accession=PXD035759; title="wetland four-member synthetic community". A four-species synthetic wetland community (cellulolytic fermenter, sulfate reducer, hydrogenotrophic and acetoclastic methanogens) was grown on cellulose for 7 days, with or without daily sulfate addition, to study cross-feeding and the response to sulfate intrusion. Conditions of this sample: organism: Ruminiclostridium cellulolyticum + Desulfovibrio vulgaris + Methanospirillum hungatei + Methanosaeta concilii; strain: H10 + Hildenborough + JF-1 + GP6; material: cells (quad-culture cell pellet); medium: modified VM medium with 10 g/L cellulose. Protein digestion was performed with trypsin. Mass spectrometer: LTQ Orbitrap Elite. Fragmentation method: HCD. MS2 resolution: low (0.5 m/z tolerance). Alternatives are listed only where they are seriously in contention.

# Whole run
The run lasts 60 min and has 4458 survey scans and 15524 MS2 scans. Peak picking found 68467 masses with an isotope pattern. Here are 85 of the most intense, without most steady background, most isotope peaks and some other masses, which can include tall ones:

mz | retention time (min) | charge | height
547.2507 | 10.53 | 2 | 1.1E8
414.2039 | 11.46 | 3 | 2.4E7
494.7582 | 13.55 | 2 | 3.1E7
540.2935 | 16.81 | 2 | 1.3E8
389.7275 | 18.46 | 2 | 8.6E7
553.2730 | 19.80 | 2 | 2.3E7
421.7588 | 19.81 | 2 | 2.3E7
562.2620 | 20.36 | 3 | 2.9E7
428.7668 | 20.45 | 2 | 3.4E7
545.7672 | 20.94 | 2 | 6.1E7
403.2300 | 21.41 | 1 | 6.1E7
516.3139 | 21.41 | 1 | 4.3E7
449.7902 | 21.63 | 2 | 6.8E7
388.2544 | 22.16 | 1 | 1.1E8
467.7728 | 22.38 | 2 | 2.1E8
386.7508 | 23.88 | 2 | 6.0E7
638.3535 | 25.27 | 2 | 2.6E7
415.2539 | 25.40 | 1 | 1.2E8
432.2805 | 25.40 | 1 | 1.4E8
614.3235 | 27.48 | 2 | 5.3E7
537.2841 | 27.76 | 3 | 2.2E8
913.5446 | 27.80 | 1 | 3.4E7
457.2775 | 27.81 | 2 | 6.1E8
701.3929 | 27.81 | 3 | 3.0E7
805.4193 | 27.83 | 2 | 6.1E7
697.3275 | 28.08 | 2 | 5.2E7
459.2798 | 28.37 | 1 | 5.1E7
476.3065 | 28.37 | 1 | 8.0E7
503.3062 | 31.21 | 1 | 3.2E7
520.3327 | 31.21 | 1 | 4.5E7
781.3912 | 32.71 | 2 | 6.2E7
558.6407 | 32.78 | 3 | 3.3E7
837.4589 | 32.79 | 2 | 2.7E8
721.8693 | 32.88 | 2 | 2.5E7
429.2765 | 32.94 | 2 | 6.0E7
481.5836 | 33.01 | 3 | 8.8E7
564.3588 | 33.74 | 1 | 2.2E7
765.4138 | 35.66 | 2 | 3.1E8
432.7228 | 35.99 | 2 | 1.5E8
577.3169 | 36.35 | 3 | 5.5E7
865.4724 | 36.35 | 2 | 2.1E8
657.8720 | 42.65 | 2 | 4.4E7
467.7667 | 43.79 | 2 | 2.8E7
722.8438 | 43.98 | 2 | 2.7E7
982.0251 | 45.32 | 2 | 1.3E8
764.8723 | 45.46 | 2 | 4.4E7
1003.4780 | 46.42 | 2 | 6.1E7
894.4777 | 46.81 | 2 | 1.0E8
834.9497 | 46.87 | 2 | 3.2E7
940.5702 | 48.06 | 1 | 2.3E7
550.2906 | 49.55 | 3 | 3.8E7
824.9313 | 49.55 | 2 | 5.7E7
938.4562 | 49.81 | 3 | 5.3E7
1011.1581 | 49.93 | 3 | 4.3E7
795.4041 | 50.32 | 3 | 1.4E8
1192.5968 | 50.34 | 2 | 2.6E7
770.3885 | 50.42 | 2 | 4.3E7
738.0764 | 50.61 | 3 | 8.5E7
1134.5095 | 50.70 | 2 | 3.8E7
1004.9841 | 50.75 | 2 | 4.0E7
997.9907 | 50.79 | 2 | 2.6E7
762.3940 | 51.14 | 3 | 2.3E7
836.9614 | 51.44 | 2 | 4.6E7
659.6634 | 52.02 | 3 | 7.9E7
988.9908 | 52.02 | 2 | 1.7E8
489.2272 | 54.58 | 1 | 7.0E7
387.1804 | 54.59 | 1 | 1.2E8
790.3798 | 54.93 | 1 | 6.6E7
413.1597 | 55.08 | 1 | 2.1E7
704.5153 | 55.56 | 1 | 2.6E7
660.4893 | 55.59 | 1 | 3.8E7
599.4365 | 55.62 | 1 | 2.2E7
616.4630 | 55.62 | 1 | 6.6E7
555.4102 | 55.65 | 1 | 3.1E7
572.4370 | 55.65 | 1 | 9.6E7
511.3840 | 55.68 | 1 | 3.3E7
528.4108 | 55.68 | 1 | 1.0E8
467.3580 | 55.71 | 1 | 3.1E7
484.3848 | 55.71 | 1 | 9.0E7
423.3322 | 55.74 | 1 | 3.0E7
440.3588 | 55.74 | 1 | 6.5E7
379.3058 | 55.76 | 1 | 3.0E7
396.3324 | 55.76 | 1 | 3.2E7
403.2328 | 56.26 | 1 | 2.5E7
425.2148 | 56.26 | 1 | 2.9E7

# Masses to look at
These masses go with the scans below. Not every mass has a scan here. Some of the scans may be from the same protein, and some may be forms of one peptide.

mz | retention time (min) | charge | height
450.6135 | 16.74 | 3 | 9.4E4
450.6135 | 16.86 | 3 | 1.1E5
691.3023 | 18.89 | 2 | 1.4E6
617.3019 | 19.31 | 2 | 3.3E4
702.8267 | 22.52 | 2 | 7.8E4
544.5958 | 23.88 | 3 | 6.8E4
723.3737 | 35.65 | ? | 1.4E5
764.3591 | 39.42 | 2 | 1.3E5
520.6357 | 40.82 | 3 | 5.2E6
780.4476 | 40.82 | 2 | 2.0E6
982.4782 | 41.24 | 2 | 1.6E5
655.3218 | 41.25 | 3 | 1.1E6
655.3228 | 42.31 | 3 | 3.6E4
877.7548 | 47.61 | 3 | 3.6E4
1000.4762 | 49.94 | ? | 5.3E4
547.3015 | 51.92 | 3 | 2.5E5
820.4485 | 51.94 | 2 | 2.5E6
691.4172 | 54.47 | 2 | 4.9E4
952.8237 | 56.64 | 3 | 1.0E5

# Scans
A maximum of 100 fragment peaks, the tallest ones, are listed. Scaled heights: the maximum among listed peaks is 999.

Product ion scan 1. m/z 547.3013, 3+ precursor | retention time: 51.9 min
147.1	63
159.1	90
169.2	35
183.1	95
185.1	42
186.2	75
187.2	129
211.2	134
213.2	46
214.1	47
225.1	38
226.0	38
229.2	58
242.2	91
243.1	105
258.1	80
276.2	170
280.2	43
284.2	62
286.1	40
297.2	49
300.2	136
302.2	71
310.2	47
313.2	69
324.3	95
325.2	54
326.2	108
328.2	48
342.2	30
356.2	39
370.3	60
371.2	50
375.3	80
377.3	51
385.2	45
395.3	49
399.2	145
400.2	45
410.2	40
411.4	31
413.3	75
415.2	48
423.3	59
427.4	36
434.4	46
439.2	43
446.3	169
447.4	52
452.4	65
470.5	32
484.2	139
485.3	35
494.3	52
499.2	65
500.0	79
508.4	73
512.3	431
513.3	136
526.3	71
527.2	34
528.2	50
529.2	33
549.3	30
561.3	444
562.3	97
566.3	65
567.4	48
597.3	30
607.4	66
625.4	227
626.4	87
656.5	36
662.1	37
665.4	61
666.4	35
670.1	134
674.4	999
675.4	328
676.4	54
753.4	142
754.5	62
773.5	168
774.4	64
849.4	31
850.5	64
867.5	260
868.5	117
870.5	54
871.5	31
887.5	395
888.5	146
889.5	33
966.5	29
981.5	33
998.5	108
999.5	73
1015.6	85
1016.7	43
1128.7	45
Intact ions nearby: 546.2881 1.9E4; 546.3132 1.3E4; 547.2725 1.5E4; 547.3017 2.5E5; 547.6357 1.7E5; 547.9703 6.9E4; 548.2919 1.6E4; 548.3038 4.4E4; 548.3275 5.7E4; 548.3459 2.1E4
Annotated peaks: 147.1 [y(1) +K]; 276.2 [y(2) +E]; 375.3 [y(3) +V]; 446.3 [y(4) +A]; 561.3 [y(5) +D]; 674.4 [y(6) +L]; 773.5 [y(7) +V]; 887.5 [y(8) +N]; 1015.6 [y(9) +Q]; 508.4 [y(9)^2]; 1128.7 [y(10) +L]; 670.1 [y(12)^2 +PL]; 187.2 [b(2) +VS]; 302.2 [b(3) +D]; 399.2 [b(4) +P]; 512.3 [b(5) +L]; 625.4 [b(6) +L]; 753.4 [b(7) +Q]; 867.5 [b(8) +N]; 966.5 [b(9) +V]; 258.1 [y(2)-18]; 998.5 [y(9)-17]; 169.2 [b(2)-18]; 284.2 [b(3)-18]; 494.3 [b(5)-18]; 607.4 [b(6)-18]; 849.4 [b(8)-18]; 159.1 [a(2)]; 484.2 [b(9)^2 or a(5)]; 400.2 [b(4)+i]; 447.4 [y(4)+i]; 513.3 [b(5)+i]; 562.3 [y(5)+i]; 626.4 [b(6)+i]; 675.4 [y(6)+i]; 754.5 [b(7)+i]; 774.4 [y(7)+i]; 868.5 [b(8)+i]; 888.5 [y(8)+i]; 999.5 [y(9)-17+i]; 1016.7 [y(9)+i]
First choice: VSDPLLQNVLDAVEK
Confidence in the match: 0.99
From: Extracellular solute-binding protein family 1 (Ccel_1133, B8HZZ0)

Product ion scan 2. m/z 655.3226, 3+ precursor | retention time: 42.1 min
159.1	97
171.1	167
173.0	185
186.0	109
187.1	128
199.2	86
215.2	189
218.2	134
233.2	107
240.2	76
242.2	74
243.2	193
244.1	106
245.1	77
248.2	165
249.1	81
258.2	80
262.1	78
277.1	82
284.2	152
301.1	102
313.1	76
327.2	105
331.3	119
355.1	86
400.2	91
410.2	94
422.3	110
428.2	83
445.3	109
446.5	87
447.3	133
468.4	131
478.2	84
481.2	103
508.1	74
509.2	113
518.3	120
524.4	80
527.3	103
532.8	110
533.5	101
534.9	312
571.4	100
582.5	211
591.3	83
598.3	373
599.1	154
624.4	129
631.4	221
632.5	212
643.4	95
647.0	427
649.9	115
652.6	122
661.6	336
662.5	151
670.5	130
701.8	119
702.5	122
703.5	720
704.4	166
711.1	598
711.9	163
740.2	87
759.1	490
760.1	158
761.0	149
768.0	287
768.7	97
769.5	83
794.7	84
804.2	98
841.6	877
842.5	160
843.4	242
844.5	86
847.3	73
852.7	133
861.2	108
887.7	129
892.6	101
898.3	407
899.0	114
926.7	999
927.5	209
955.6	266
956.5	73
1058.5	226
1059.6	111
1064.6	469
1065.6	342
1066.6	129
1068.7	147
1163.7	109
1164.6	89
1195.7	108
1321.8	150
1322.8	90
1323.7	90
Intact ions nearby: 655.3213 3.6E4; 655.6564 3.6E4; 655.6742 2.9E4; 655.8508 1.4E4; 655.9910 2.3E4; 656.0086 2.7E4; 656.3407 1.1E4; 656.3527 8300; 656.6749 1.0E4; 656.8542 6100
Annotated peaks: 218.2 [y(2) +AK]; 331.3 [y(3) +I]; 468.4 [y(4) +H]; 631.4 [y(5) +Y]; 892.6 [y(7) +NF]; 1064.6 [y(9) +GD]; 532.8 [y(9)^2]; 1163.7 [y(10) +V]; 582.5 [y(10)^2]; 1321.8 [y(12) +GT]; 661.6 [y(12)^2]; 711.1 [y(13)^2 +V]; 804.2 [y(15)^2 +SV]; 861.2 [y(16)^2 +N]; 598.3 [y(17)^3 +A]; 173.0 [b(2) +GD]; 445.3 [b(5) +ANS]; 643.4 [b(7) +VV]; 313.1 [y(3)-18]; 527.3 [b(6)-17]; 1065.6 [y(9)+i]; 1164.6 [y(10)+i]; 1322.8 [y(12)+i]
First choice: GDANSVVGTVGDNFYHIAK
Confidence in the match: 0.99
From: Extracellular solute-binding protein family 1 (Ccel_1133, B8HZZ0)

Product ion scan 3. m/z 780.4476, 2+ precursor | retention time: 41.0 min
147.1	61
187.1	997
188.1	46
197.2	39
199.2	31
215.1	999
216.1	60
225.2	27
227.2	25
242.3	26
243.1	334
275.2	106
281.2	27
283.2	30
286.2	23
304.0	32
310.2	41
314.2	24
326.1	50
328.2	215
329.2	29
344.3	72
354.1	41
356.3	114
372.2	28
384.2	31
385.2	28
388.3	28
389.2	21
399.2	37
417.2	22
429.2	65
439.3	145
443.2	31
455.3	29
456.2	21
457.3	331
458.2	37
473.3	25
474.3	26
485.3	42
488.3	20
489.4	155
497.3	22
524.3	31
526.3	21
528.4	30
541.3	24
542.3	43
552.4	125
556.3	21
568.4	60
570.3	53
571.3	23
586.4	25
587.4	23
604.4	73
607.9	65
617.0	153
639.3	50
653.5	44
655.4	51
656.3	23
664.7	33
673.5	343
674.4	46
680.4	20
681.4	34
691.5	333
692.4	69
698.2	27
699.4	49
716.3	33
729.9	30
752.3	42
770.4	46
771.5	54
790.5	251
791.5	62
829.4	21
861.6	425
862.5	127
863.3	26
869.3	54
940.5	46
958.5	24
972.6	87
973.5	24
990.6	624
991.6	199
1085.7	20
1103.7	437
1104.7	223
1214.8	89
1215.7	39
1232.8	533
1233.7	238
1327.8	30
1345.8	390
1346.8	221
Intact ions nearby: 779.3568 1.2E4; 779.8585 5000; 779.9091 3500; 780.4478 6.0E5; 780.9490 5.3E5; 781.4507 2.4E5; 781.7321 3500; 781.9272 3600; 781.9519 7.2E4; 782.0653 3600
Annotated peaks: 147.1 [y(1) +K]; 275.2 [y(2) +K]; 388.3 [y(3) +L]; 489.4 [y(4) +T]; 604.4 [y(5) +D]; 691.5 [y(6) +S]; 790.5 [y(7) +V]; 861.6 [y(8) +A]; 990.6 [y(9) +E]; 1103.7 [y(10) +L]; 1232.8 [y(11) +E]; 617.0 [y(11)^2]; 1345.8 [y(12) +I]; 673.5 [y(12)^2]; 729.9 [y(13)^2 +I]; 215.1 [b(2) +TI]; 328.2 [b(3) +I]; 457.3 [b(4) +E]; 570.3 [b(5) +L]; 699.4 [b(6) +E]; 770.4 [b(7) +A]; 586.4 [y(5)-18]; 972.6 [y(9)-18]; 1085.7 [y(10)-18]; 1214.8 [y(11)-18]; 1327.8 [y(12)-18]; 197.2 [b(2)-18]; 310.2 [b(3)-18]; 439.3 [b(4)-18]; 552.4 [b(5)-18]; 681.4 [b(6)-18]; 187.1 [a(2)]; 429.2 [a(4)]; 542.3 [a(5)]; 458.2 [b(4)+i]; 571.3 [b(5)+i]; 692.4 [y(6)+i]; 791.5 [y(7)+i]; 862.5 [y(8)+i]; 973.5 [y(9)-18+i]; 991.6 [y(9)+i]; 1104.7 [y(10)+i]; 1233.7 [y(11)+i]; 1346.8 [y(12)+i]
First choice: TIIELEAVSDTLKK
Confidence in the match: 0.99
From: Extracellular solute-binding protein family 1 (Ccel_1133, B8HZZ0)

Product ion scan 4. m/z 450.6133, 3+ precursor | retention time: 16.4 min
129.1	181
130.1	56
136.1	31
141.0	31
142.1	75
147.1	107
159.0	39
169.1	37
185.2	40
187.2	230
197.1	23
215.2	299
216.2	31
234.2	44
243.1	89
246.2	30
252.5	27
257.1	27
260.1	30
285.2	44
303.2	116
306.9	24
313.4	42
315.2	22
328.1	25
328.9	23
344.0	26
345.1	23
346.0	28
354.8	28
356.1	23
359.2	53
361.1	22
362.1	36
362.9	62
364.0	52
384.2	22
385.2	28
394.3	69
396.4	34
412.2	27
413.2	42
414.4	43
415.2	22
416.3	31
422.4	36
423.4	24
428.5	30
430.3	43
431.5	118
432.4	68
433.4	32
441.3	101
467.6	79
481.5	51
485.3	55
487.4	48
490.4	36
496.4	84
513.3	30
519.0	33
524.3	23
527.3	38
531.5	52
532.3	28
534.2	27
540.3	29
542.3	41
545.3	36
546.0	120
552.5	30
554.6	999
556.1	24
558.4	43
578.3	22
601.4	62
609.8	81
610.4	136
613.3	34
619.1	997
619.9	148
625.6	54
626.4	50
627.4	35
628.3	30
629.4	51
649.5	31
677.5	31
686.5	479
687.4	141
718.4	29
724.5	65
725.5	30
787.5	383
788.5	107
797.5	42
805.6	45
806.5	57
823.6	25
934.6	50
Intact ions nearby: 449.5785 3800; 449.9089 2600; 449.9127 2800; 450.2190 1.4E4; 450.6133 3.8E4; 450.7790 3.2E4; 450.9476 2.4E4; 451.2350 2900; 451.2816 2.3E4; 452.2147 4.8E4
Annotated peaks: 147.1 [y(1) +K]; 246.2 [y(2) +V]; 303.2 [y(3) +G]; 724.5 [y(7)]; 823.6 [y(8) +V]; 554.6 [y(11)^2 +AGR]; 619.1 [y(12)^2 +E]; 243.1 [b(2) +IE]; 527.3 [b(5) +AGR]; 129.1 [y(1)-18]; 609.8 [y(12)-18^2]; 215.2 [a(2)]; 725.5 [y(7)+i]
First choice: IEAGRVPPVKGVK
Confidence in the match: 0.99
From: Extracellular solute-binding protein family 1 (Ccel_1133, B8HZZ0)

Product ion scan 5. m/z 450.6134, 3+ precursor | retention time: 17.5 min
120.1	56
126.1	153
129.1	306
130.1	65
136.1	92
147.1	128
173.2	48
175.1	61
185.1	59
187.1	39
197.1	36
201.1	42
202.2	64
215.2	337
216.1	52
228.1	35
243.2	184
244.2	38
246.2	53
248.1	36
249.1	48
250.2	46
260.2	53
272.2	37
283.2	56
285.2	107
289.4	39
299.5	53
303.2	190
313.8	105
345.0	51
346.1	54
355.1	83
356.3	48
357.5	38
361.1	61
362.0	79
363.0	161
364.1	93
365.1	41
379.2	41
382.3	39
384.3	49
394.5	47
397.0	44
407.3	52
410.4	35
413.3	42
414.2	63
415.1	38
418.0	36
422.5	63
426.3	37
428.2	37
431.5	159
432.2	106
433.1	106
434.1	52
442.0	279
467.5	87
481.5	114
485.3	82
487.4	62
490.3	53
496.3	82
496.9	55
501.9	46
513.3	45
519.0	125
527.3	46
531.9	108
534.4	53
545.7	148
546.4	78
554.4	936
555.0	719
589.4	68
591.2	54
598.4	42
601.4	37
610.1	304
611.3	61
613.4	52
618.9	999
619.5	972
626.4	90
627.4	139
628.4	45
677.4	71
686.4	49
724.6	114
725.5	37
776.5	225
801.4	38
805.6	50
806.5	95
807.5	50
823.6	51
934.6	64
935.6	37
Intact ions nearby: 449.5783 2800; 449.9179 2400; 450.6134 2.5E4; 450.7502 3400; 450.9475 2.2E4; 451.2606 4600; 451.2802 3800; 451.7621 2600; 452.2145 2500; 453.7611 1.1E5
The same precursor as scan 4. Shared peaks include that scan's b(5), y(1), y(2), y(3), y(7), y(8), y(11)^2 and y(12)^2.
Annotated peaks: 147.1 [y(1) +K]; 246.2 [y(2) +V]; 303.2 [y(3) +G]; 431.5 [y(4) +K]; 627.4 [y(6) +PV]; 724.6 [y(7) +P]; 363.0 [y(7)^2]; 823.6 [y(8) +V]; 519.0 [y(10)^2 +GR]; 554.4 [y(11)^2 +A]; 618.9 [y(12)^2 +E]; 243.2 [b(2) +IE]; 527.3 [b(5) +AGR]; 626.4 [b(6) +V]; 313.8 [b(6)^2]; 129.1 [y(1)-18]; 285.2 [y(3)-18]; 610.1 [y(12)-18^2]; 215.2 [a(2)]; 628.4 [y(6)+i]; 725.5 [y(7)+i]
First choice: IEAGRVPPVKGVK
Confidence in the match: 0.99
From: Extracellular solute-binding protein family 1 (Ccel_1133, B8HZZ0)

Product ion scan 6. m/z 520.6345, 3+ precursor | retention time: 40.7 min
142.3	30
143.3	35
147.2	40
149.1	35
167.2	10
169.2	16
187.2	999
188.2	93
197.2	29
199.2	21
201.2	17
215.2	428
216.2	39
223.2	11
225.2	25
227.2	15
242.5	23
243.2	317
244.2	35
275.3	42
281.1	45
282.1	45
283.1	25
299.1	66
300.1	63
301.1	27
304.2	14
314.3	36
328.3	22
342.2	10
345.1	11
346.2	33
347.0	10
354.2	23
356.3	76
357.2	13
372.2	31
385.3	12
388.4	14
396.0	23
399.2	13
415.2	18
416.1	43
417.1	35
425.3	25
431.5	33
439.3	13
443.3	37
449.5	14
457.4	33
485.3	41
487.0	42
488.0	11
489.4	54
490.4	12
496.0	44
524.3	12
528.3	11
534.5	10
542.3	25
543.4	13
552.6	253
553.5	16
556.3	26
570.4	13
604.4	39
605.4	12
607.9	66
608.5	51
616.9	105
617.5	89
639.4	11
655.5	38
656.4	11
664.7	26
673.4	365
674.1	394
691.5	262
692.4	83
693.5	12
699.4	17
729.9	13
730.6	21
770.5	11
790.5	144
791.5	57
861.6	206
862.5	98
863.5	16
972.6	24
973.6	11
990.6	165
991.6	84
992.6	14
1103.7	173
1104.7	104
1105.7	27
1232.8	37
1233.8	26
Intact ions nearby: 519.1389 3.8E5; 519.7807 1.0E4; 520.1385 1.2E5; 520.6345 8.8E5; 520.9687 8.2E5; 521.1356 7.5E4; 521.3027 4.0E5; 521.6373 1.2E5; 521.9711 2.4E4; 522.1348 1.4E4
Same neutral mass as scan 3, in a different charge state and at about the same time. Shared peaks include that scan's y(6), y(7), y(8), y(9), y(10), y(11), y(11)^2 and y(12)^2.
Annotated peaks: 147.2 [y(1) +K]; 275.3 [y(2) +K]; 489.4 [y(4) +TL]; 604.4 [y(5) +D]; 691.5 [y(6) +S]; 790.5 [y(7) +V]; 396.0 [y(7)^2]; 861.6 [y(8) +A]; 431.5 [y(8)^2]; 990.6 [y(9) +E]; 496.0 [y(9)^2]; 1103.7 [y(10) +L]; 552.6 [y(10)^2]; 1232.8 [y(11) +E]; 616.9 [y(11)^2]; 673.4 [y(12)^2 +I]; 215.2 [b(2) +TI]; 328.3 [b(3) +I]; 457.4 [b(4) +E]; 972.6 [y(9)-18]; 197.2 [b(2)-18]; 187.2 [a(2)]; 490.4 [y(4)+i]; 605.4 [y(5)+i]; 692.4 [y(6)+i]; 791.5 [y(7)+i]; 862.5 [y(8)+i]; 973.6 [y(9)-18+i]; 991.6 [y(9)+i]; 1104.7 [y(10)+i]; 1233.8 [y(11)+i]
First choice: TIIELEAVSDTLKK
Confidence in the match: 0.99
From: Extracellular solute-binding protein family 1 (Ccel_1133, B8HZZ0)

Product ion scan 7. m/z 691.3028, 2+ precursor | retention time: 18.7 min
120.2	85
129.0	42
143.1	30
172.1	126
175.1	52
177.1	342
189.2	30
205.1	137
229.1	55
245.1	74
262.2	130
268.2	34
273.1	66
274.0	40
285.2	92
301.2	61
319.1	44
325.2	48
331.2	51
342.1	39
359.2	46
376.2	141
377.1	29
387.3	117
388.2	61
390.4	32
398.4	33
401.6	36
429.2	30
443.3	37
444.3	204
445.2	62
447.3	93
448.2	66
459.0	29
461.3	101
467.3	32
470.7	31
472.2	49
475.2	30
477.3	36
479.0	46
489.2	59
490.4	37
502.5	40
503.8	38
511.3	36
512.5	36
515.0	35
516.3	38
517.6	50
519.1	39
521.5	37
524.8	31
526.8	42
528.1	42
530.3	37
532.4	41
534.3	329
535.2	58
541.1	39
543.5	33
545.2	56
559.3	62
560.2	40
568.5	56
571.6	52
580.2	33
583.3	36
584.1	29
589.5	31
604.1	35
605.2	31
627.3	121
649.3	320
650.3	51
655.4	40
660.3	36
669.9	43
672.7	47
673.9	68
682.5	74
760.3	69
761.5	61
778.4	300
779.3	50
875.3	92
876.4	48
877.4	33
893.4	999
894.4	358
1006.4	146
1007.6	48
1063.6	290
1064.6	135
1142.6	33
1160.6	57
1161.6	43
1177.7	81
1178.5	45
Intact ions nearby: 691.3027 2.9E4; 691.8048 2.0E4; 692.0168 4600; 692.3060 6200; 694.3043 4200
Annotated peaks: 175.1 [y(1) +R]; 262.2 [y(2) +S]; 447.3 [y(4) +GQ]; 534.3 [y(5) +S]; 649.3 [y(6) +D]; 778.4 [y(7) +E]; 893.4 [y(8) +D]; 1006.4 [y(9) +L]; 1063.6 [y(10) +G]; 1177.7 [y(11) +N]; 205.1 [b(2) +GF]; 319.1 [b(3) +N]; 376.2 [b(4) +G]; 489.2 [b(5) +L]; 245.1 [y(2)-17]; 429.2 [y(4)-18]; 516.3 [y(5)-18]; 760.3 [y(7)-18]; 875.3 [y(8)-18]; 301.2 [b(3)-18]; 359.2 [b(4)-17]; 472.2 [b(5)-17]; 177.1 [a(2)]; 461.3 [a(5)]; 120.2 [immonium F]; 377.1 [b(4)+i]; 535.2 [y(5)+i]; 650.3 [y(6)+i]; 779.3 [y(7)+i]; 894.4 [y(8)+i]; 1007.6 [y(9)+i]; 1064.6 [y(10)+i]; 1178.5 [y(11)+i]
First choice: GFNGLDEDSGQSR
Confidence in the match: 0.99
From: Extracellular solute-binding protein family 1 (Ccel_1133, B8HZZ0)

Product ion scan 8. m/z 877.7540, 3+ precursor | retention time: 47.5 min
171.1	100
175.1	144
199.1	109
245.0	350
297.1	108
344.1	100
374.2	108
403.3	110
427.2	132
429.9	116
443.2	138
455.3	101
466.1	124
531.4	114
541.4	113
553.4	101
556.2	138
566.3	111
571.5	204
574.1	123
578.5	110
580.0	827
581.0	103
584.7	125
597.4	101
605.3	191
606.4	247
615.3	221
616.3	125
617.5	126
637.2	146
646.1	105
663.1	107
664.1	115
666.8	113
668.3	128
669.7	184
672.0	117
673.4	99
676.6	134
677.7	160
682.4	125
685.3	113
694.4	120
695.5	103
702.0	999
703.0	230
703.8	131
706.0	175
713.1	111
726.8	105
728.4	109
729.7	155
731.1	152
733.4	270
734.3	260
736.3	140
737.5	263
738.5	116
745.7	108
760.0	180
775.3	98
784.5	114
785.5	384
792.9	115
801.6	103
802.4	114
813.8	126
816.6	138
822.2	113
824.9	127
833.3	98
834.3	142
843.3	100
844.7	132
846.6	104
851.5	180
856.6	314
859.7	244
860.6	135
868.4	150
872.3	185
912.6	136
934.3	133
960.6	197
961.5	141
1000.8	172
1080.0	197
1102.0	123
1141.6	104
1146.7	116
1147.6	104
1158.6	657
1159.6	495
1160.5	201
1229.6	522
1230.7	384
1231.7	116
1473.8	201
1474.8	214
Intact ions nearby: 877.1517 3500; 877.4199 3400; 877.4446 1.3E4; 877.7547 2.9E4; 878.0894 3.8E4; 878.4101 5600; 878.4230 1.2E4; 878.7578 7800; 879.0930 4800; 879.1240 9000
Annotated peaks: 175.1 [y(1) +R]; 403.3 [y(3) +ID]; 605.3 [y(5) +SD]; 733.4 [y(6) +Q]; 960.6 [y(8) +NI]; 531.4 [y(9)^2 +T]; 1158.6 [y(10) +P]; 580.0 [y(10)^2]; 702.0 [y(12)^2 +PM[+15.9949]]; 685.3 [b(5)]; 784.5 [b(6) +V]; 1229.6 [b(10)]; 664.1 [b(11)^2 +P]; 1473.8 [b(12) +M[+15.9949]]; 737.5 [b(12)^2]; 961.5 [y(8)+i]; 1159.6 [y(10)+i]; 1230.7 [b(10)+i]; 1474.8 [b(12)+i]
First choice: FTLWHVQTTDPM[+15.9949]PTNIQSDIDR
Confidence in the match: 0.99
From: Extracellular solute-binding protein family 1 (Ccel_1133, B8HZZ0)

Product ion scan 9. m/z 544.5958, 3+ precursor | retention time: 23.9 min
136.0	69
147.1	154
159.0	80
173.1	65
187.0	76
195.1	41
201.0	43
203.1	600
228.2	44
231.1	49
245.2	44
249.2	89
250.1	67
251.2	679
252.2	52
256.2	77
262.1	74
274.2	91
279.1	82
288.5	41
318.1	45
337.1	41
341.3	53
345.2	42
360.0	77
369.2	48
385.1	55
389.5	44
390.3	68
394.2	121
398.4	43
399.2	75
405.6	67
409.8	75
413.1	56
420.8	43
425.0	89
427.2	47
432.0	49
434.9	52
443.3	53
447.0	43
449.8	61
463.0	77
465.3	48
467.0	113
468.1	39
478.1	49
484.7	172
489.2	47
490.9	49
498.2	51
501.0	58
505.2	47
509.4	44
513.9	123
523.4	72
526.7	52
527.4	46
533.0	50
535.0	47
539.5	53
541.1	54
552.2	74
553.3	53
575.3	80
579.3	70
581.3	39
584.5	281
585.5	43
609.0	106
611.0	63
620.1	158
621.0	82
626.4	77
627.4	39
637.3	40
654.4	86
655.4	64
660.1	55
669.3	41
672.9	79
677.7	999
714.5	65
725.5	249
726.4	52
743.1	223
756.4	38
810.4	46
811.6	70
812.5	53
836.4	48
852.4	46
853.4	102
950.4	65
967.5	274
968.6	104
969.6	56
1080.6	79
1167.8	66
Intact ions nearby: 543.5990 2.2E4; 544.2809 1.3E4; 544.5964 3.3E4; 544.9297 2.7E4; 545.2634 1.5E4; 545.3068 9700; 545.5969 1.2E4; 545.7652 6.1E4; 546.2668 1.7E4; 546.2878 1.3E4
Annotated peaks: 147.1 [y(1) +K]; 262.1 [y(2) +D]; 654.4 [y(5) +TYK]; 725.5 [y(6) +A]; 853.4 [y(7) +Q]; 967.5 [y(8) +N]; 484.7 [y(8)^2]; 1080.6 [y(9) +I]; 584.5 [y(10)^2 +S]; 620.1 [y(11)^2 +A]; 677.7 [y(12)^2 +D]; 743.1 [y(13)^2 +M]; 279.1 [b(2) +FM]; 394.2 [b(3) +D]; 465.3 [b(4) +A]; 552.2 [b(5) +S]; 245.2 [y(2)-17]; 251.2 [a(2)]; 136.0 [immonium Y]; 726.4 [y(6)+i]; 968.6 [y(8)+i]
First choice: FMDASINQATYKDK
Confidence in the match: 0.99
From: Extracellular solute-binding protein family 1 (Ccel_1133, B8HZZ0)

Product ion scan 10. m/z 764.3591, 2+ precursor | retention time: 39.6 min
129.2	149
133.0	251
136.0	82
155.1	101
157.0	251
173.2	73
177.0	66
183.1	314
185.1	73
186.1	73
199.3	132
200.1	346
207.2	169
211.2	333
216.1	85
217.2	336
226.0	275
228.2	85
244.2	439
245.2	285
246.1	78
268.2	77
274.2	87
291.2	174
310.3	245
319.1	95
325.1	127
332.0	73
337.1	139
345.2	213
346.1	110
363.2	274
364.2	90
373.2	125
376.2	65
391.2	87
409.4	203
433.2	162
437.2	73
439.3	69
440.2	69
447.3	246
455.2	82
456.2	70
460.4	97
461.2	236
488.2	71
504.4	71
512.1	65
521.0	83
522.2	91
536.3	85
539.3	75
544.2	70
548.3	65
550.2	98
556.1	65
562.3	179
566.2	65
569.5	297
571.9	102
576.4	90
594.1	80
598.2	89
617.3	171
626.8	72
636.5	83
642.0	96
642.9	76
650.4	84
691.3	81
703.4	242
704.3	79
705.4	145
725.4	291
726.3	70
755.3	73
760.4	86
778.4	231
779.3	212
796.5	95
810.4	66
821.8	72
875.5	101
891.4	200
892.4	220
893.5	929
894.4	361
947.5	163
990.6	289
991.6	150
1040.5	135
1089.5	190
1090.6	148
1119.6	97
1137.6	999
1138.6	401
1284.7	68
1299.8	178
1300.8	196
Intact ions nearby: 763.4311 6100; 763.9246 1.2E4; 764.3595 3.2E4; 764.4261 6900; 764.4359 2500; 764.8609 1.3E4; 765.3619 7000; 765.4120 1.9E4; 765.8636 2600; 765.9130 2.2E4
Annotated peaks: 319.1 [y(3) +KGD]; 376.2 [y(4) +G]; 433.2 [y(5) +G]; 562.3 [y(6) +E]; 725.4 [y(7) +Y]; 796.5 [y(8) +A]; 893.5 [y(9) +P]; 447.3 [y(9)^2]; 1040.5 [y(10) +F]; 1137.6 [y(11) +P]; 569.5 [y(11)^2]; 1284.7 [y(12) +F]; 157.0 [b(2) +VG]; 244.2 [b(3) +S]; 391.2 [b(4) +F]; 488.2 [b(5) +P]; 173.2 [y(2)-18]; 544.2 [y(6)-18]; 778.4 [y(8)-18]; 875.5 [y(9)-18]; 373.2 [b(4)-18]; 617.3 [b(6)-18]; 129.2 [a(2)]; 216.1 [a(3)]; 460.4 [a(5)]; 363.2 [y(7)^2 or a(4)]; 755.3 [precursor-18^2]; 136.0 [immonium Y]; 726.3 [y(7)+i]; 894.4 [y(9)+i]; 1138.6 [y(11)+i]
First choice: VGSFPFPAYEGGKGD
Confidence in the match: 0.99
From: Extracellular solute-binding protein family 1 (Ccel_1133, B8HZZ0)

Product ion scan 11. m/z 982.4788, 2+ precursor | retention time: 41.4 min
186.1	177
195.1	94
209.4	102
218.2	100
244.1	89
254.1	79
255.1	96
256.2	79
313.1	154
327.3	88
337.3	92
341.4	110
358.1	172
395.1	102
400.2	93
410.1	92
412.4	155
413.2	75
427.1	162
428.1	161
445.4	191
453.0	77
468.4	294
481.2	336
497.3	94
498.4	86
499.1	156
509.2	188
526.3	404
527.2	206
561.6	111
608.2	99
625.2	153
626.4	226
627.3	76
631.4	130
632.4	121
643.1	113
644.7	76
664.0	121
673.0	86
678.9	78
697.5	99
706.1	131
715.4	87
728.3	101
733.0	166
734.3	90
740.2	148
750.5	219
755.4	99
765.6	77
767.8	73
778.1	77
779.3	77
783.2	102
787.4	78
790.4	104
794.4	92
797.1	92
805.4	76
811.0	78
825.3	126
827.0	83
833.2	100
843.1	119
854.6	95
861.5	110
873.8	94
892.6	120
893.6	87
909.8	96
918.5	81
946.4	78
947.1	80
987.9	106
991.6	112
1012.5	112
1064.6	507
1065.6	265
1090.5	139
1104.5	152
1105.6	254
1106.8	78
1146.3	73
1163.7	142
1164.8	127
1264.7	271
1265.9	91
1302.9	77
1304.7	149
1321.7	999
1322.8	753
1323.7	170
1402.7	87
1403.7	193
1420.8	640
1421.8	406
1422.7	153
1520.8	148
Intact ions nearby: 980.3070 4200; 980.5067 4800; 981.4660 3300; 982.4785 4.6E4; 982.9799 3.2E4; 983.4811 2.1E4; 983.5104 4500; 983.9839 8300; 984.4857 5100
The same neutral mass as scan 2, at another charge. Shared peaks include that scan's b(5), y(2), y(4), y(5), y(7), y(9), y(10) and y(12).
Annotated peaks: 218.2 [y(2) +AK]; 468.4 [y(4) +HI]; 631.4 [y(5) +Y]; 892.6 [y(7) +NF]; 1064.6 [y(9) +GD]; 1163.7 [y(10) +V]; 1264.7 [y(11) +T]; 1321.7 [y(12) +G]; 1420.8 [y(13) +V]; 244.1 [b(3) +GDA]; 358.1 [b(4) +N]; 445.4 [b(5) +S]; 1304.7 [y(12)-17]; 526.3 [b(6)-18]; 626.4 [b(7)-17]; 627.3 [b(7)-17+i]; 893.6 [y(7)+i]; 1065.6 [y(9)+i]; 1164.8 [y(10)+i]; 1265.9 [y(11)+i]; 1322.8 [y(12)+i]; 1421.8 [y(13)+i]
First choice: GDANSVVGTVGDNFYHIAK
Confidence in the match: 0.99
From: Extracellular solute-binding protein family 1 (Ccel_1133, B8HZZ0)

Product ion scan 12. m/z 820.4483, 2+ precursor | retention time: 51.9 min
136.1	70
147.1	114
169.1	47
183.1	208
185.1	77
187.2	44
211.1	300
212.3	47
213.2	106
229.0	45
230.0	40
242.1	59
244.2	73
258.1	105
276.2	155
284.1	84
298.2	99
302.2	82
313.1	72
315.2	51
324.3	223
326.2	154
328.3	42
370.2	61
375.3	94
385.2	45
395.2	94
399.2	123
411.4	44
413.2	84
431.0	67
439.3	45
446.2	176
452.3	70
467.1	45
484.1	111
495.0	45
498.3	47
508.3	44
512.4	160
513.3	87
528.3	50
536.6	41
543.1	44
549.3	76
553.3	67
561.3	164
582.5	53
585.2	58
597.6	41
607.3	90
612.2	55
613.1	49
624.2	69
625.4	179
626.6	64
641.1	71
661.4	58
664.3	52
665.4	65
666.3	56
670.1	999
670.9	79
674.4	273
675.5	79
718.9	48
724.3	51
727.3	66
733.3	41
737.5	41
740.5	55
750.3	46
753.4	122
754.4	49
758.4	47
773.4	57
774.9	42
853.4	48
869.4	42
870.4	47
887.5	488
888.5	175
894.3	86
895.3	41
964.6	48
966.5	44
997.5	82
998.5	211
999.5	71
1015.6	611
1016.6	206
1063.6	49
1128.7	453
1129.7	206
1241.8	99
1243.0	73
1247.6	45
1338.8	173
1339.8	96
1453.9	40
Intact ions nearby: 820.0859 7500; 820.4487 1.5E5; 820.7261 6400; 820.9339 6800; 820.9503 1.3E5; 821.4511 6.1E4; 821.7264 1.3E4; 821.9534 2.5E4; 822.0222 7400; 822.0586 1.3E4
The same neutral mass as scan 1, at another charge and at about the same time. Recurring here: scan 1's y(5), y(6), y(7), y(8), y(9), y(9)^2, y(10) and y(12)^2.
Annotated peaks: 147.1 [y(1) +K]; 276.2 [y(2) +E]; 375.3 [y(3) +V]; 446.2 [y(4) +A]; 561.3 [y(5) +D]; 674.4 [y(6) +L]; 773.4 [y(7) +V]; 887.5 [y(8) +N]; 1015.6 [y(9) +Q]; 508.3 [y(9)^2]; 1128.7 [y(10) +L]; 1241.8 [y(11) +L]; 1338.8 [y(12) +P]; 670.1 [y(12)^2]; 1453.9 [y(13) +D]; 187.2 [b(2) +VS]; 302.2 [b(3) +D]; 399.2 [b(4) +P]; 512.4 [b(5) +L]; 625.4 [b(6) +L]; 753.4 [b(7) +Q]; 966.5 [b(9) +NV]; 258.1 [y(2)-18]; 997.5 [y(9)-18]; 998.5 [y(9)-17]; 169.1 [b(2)-18]; 284.1 [b(3)-18]; 607.3 [b(6)-18]; 626.6 [b(6)+i]; 675.5 [y(6)+i]; 754.4 [b(7)+i]; 888.5 [y(8)+i]; 999.5 [y(9)-17+i]; 1016.6 [y(9)+i]; 1129.7 [y(10)+i]; 1243.0 [y(11)+i]; 1339.8 [y(12)+i]
First choice: VSDPLLQNVLDAVEK
Confidence in the match: 0.99
From: Extracellular solute-binding protein family 1 (Ccel_1133, B8HZZ0)

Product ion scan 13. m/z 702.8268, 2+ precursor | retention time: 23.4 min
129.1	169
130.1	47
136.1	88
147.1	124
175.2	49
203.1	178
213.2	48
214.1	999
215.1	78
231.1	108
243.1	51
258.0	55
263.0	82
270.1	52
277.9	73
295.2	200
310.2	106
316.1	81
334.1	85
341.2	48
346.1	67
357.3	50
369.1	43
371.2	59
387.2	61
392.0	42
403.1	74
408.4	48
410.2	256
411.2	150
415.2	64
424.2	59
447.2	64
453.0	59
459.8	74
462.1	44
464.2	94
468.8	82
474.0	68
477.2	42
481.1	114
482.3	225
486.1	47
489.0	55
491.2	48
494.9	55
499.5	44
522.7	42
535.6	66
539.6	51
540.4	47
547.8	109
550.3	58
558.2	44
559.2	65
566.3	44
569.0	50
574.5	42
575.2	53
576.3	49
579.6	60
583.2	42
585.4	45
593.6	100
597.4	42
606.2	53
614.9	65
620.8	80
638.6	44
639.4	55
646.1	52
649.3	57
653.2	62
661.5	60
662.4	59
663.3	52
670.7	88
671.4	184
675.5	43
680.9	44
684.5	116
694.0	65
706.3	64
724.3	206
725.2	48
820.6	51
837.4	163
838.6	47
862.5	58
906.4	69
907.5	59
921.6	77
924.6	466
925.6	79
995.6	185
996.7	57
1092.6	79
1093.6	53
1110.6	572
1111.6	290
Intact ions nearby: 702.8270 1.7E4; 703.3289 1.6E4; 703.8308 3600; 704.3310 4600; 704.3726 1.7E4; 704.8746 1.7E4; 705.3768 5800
Annotated peaks: 147.1 [y(1) +K]; 310.2 [y(2) +Y]; 482.3 [y(4) +AT]; 724.3 [y(6) +NQ]; 837.4 [y(7) +I]; 924.6 [y(8) +S]; 995.6 [y(9) +A]; 1110.6 [y(10) +D]; 295.2 [b(2) +FM[+15.9949]]; 410.2 [b(3) +D]; 481.1 [b(4) +A]; 129.1 [y(1)-18]; 706.3 [y(6)-18]; 1092.6 [y(10)-18]; 550.3 [b(5)-18]; 464.2 [y(4)-18 or b(4)-17]; 136.1 [immonium Y]; 725.2 [y(6)+i]; 838.6 [y(7)+i]; 925.6 [y(8)+i]; 996.7 [y(9)+i]; 1111.6 [y(10)+i]
First choice: FM[+15.9949]DASINQATYK
Confidence in the match: 0.99
From: Extracellular solute-binding protein family 1 (Ccel_1133, B8HZZ0)

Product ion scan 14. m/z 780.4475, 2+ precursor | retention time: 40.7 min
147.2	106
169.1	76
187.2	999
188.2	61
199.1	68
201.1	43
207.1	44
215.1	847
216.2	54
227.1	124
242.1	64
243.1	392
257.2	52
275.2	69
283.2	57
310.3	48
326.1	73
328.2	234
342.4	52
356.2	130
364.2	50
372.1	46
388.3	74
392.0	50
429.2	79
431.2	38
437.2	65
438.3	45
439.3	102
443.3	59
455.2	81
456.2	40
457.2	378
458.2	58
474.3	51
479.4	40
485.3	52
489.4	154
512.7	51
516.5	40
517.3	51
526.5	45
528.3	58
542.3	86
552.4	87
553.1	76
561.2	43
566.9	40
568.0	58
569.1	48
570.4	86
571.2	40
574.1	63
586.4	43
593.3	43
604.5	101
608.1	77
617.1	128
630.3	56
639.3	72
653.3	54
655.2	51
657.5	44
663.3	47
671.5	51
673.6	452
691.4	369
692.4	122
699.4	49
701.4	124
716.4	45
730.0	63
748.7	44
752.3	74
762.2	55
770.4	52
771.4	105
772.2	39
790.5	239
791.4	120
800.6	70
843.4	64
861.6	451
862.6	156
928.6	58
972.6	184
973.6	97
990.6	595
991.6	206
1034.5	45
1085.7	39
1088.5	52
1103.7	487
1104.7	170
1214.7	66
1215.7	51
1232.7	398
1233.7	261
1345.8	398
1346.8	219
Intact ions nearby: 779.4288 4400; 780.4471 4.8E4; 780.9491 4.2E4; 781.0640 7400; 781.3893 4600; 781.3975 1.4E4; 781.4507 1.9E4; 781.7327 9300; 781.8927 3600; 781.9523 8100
Same precursor as scan 3 and at about the same time. Recurring here: that scan's y(8), y(9), y(10), y(11), y(11)^2, y(12), y(12)^2 and y(13)^2.
Annotated peaks: 147.2 [y(1) +K]; 275.2 [y(2) +K]; 388.3 [y(3) +L]; 489.4 [y(4) +T]; 604.5 [y(5) +D]; 691.4 [y(6) +S]; 790.5 [y(7) +V]; 861.6 [y(8) +A]; 990.6 [y(9) +E]; 1103.7 [y(10) +L]; 1232.7 [y(11) +E]; 617.1 [y(11)^2]; 1345.8 [y(12) +I]; 673.6 [y(12)^2]; 730.0 [y(13)^2 +I]; 215.1 [b(2) +TI]; 328.2 [b(3) +I]; 457.2 [b(4) +E]; 570.4 [b(5) +L]; 699.4 [b(6) +E]; 770.4 [b(7) +A]; 257.2 [y(2)-18]; 586.4 [y(5)-18]; 972.6 [y(9)-18]; 1085.7 [y(10)-18]; 1214.7 [y(11)-18]; 310.3 [b(3)-18]; 439.3 [b(4)-18]; 187.2 [a(2)]; 429.2 [a(4)]; 542.3 [a(5)]; 671.5 [a(6)]; 552.4 [b(5)-18 or y(10)^2]; 771.4 [precursor-18^2]; 458.2 [b(4)+i]; 571.2 [b(5)+i]; 692.4 [y(6)+i]; 791.4 [y(7)+i]; 862.6 [y(8)+i]; 973.6 [y(9)-18+i]; 991.6 [y(9)+i]; 1104.7 [y(10)+i]; 1233.7 [y(11)+i]; 1346.8 [y(12)+i]
First choice: TIIELEAVSDTLKK
Confidence in the match: 0.99
From: Extracellular solute-binding protein family 1 (Ccel_1133, B8HZZ0)

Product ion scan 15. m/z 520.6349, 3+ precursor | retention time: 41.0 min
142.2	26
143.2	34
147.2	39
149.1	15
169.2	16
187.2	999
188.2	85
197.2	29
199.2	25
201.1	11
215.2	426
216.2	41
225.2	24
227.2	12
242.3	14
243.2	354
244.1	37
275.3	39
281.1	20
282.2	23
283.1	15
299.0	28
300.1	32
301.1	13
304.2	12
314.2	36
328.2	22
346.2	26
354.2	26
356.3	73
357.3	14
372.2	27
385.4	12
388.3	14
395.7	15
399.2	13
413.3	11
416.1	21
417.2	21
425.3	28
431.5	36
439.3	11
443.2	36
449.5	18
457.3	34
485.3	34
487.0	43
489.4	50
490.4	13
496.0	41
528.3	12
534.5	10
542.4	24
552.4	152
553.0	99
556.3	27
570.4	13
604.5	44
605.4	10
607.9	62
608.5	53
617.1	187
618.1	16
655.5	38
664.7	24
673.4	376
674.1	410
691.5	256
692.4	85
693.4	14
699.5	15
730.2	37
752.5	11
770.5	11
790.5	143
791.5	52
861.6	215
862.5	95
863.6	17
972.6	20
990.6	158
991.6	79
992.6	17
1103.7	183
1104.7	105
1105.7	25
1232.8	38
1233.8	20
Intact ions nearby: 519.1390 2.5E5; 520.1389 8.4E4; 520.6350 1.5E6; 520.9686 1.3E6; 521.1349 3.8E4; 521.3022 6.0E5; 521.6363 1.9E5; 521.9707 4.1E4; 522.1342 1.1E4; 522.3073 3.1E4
The same precursor as scan 6 and at about the same time. Shared peaks include scan 6's y(8), y(8)^2, y(9), y(9)^2, y(10), y(11), y(11)^2 and y(12)^2.
Annotated peaks: 147.2 [y(1) +K]; 275.3 [y(2) +K]; 489.4 [y(4) +TL]; 604.5 [y(5) +D]; 691.5 [y(6) +S]; 790.5 [y(7) +V]; 861.6 [y(8) +A]; 431.5 [y(8)^2]; 990.6 [y(9) +E]; 496.0 [y(9)^2]; 1103.7 [y(10) +L]; 1232.8 [y(11) +E]; 617.1 [y(11)^2]; 673.4 [y(12)^2 +I]; 730.2 [y(13)^2 +I]; 215.2 [b(2) +TI]; 328.2 [b(3) +I]; 457.3 [b(4) +E]; 770.5 [b(7) +LEA]; 197.2 [b(2)-18]; 187.2 [a(2)]; 542.4 [a(5)]; 552.4 [y(10)^2 or b(5)-18]; 490.4 [y(4)+i]; 605.4 [y(5)+i]; 692.4 [y(6)+i]; 791.5 [y(7)+i]; 862.5 [y(8)+i]; 991.6 [y(9)+i]; 1104.7 [y(10)+i]; 1233.8 [y(11)+i]
First choice: TIIELEAVSDTLKK
Confidence in the match: 0.99
From: Extracellular solute-binding protein family 1 (Ccel_1133, B8HZZ0)

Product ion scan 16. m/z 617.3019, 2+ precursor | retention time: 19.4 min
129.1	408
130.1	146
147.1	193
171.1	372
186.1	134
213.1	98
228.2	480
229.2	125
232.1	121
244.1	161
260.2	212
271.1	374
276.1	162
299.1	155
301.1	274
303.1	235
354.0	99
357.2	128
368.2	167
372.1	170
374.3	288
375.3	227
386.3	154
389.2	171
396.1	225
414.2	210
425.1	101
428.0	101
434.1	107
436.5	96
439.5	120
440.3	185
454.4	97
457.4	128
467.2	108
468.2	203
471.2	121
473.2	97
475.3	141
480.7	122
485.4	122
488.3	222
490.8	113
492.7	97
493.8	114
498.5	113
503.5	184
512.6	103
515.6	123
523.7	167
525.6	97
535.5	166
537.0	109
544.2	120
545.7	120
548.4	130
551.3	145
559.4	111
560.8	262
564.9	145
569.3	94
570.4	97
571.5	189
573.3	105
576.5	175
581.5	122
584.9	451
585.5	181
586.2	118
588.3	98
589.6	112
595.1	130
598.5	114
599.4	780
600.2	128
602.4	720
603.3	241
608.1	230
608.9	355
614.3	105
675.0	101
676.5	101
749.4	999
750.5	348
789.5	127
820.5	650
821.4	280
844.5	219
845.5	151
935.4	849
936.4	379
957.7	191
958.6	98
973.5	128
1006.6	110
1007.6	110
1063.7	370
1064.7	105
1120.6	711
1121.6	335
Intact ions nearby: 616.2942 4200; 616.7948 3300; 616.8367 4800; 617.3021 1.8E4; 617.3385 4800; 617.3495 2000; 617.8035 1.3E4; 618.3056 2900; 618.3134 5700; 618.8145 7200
Annotated peaks: 232.1 [y(2) +GR]; 303.1 [y(3) +A]; 374.3 [y(4) +A]; 488.3 [y(5) +N]; 602.4 [y(6) +N]; 749.4 [y(7) +F]; 820.5 [y(8) +A]; 935.4 [y(9) +D]; 1006.6 [y(10) +A]; 1063.7 [y(11) +G]; 1120.6 [y(12) +G]; 560.8 [y(12)^2]; 171.1 [b(2) +IG]; 228.2 [b(3) +G]; 299.1 [b(4) +A]; 414.2 [b(5) +D]; 467.2 [b(6)-18]; 614.3 [b(7)-18]; 386.3 [a(5)]; 603.3 [y(6)+i]; 750.5 [y(7)+i]; 821.4 [y(8)+i]; 936.4 [y(9)+i]; 1064.7 [y(11)+i]; 1121.6 [y(12)+i]
First choice: IGGADAFNNAAGR
Confidence in the match: 0.99
From: Extracellular solute-binding protein family 1 (Ccel_1133, B8HZZ0)

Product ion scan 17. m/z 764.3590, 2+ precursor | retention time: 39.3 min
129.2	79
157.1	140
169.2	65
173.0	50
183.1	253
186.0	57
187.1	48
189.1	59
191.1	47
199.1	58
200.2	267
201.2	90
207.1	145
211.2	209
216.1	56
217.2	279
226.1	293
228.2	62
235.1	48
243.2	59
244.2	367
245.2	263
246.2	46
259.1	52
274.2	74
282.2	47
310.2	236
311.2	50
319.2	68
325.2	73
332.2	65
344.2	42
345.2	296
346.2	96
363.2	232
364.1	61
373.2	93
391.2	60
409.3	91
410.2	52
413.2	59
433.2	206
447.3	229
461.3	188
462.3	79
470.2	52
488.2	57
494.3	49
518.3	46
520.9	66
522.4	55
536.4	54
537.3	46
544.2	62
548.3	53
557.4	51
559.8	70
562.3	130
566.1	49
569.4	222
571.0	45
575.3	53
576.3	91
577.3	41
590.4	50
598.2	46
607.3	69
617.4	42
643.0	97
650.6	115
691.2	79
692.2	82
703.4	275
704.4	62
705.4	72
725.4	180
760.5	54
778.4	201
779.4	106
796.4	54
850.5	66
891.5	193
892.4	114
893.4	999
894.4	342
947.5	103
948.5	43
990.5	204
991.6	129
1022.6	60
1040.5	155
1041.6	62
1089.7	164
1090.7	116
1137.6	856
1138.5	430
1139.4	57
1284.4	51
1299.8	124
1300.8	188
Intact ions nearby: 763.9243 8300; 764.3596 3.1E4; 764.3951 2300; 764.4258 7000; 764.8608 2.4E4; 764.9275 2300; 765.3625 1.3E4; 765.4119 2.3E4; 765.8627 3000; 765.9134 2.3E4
The same precursor as scan 10 and at about the same time. The peaks in common include that scan's y(6), y(7), y(8), y(9), y(9)^2, y(10), y(11) and y(11)^2.
Annotated peaks: 191.1 [y(2) +GD]; 319.2 [y(3) +K]; 433.2 [y(5) +GG]; 562.3 [y(6) +E]; 725.4 [y(7) +Y]; 796.4 [y(8) +A]; 893.4 [y(9) +P]; 447.3 [y(9)^2]; 1040.5 [y(10) +F]; 520.9 [y(10)^2]; 1137.6 [y(11) +P]; 569.4 [y(11)^2]; 643.0 [y(12)^2 +F]; 157.1 [b(2) +VG]; 244.2 [b(3) +S]; 391.2 [b(4) +F]; 173.0 [y(2)-18]; 544.2 [y(6)-18]; 778.4 [y(8)-18]; 1022.6 [y(10)-18]; 226.1 [b(3)-18]; 373.2 [b(4)-18]; 617.4 [b(6)-18]; 129.2 [a(2)]; 216.1 [a(3)]; 607.3 [a(6)]; 363.2 [a(4) or y(7)^2]; 779.4 [y(8)-18+i]; 894.4 [y(9)+i]; 1041.6 [y(10)+i]; 1138.5 [y(11)+i]
First choice: VGSFPFPAYEGGKGD
Confidence in the match: 0.99
From: Extracellular solute-binding protein family 1 (Ccel_1133, B8HZZ0)

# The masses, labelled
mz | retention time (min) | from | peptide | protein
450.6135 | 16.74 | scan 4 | IEAGRVPPVKGVK | Extracellular solute-binding protein family 1 (B8HZZ0)
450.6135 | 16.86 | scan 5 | IEAGRVPPVKGVK | Extracellular solute-binding protein family 1 (B8HZZ0)
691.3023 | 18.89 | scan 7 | GFNGLDEDSGQSR | Extracellular solute-binding protein family 1 (B8HZZ0)
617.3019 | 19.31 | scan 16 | IGGADAFNNAAGR | Extracellular solute-binding protein family 1 (B8HZZ0)
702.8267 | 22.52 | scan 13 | FM[+15.9949]DASINQATYK | Extracellular solute-binding protein family 1 (B8HZZ0)
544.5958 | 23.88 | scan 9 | FMDASINQATYKDK | Extracellular solute-binding protein family 1 (B8HZZ0)
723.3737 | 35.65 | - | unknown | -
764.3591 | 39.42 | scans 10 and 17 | VGSFPFPAYEGGKGD | Extracellular solute-binding protein family 1 (B8HZZ0)
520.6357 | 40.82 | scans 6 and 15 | TIIELEAVSDTLKK | Extracellular solute-binding protein family 1 (B8HZZ0)
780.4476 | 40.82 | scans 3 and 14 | TIIELEAVSDTLKK | Extracellular solute-binding protein family 1 (B8HZZ0)
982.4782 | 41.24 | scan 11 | GDANSVVGTVGDNFYHIAK | Extracellular solute-binding protein family 1 (B8HZZ0)
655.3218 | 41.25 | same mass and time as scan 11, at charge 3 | GDANSVVGTVGDNFYHIAK | Extracellular solute-binding protein family 1 (B8HZZ0)
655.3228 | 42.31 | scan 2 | GDANSVVGTVGDNFYHIAK | Extracellular solute-binding protein family 1 (B8HZZ0)
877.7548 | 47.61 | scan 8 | FTLWHVQTTDPM[+15.9949]PTNIQSDIDR | Extracellular solute-binding protein family 1 (B8HZZ0)
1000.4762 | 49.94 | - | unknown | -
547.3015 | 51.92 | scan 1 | VSDPLLQNVLDAVEK | Extracellular solute-binding protein family 1 (B8HZZ0)
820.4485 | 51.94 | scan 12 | VSDPLLQNVLDAVEK | Extracellular solute-binding protein family 1 (B8HZZ0)
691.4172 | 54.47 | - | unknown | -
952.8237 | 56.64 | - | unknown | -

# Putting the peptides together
- Scans 1, 2, 3, 4, 5, 6, 7, 8, 9, 10, 11, 12, 13, 14, 15, 16 and 17: 10 peptides of Extracellular solute-binding protein family 1 (Ccel_1133, B8HZZ0). These scans cover residues 58-79, 149-162, 193-206, 233-245, 273-285, 317-348 and 373-400 of its 451 residues.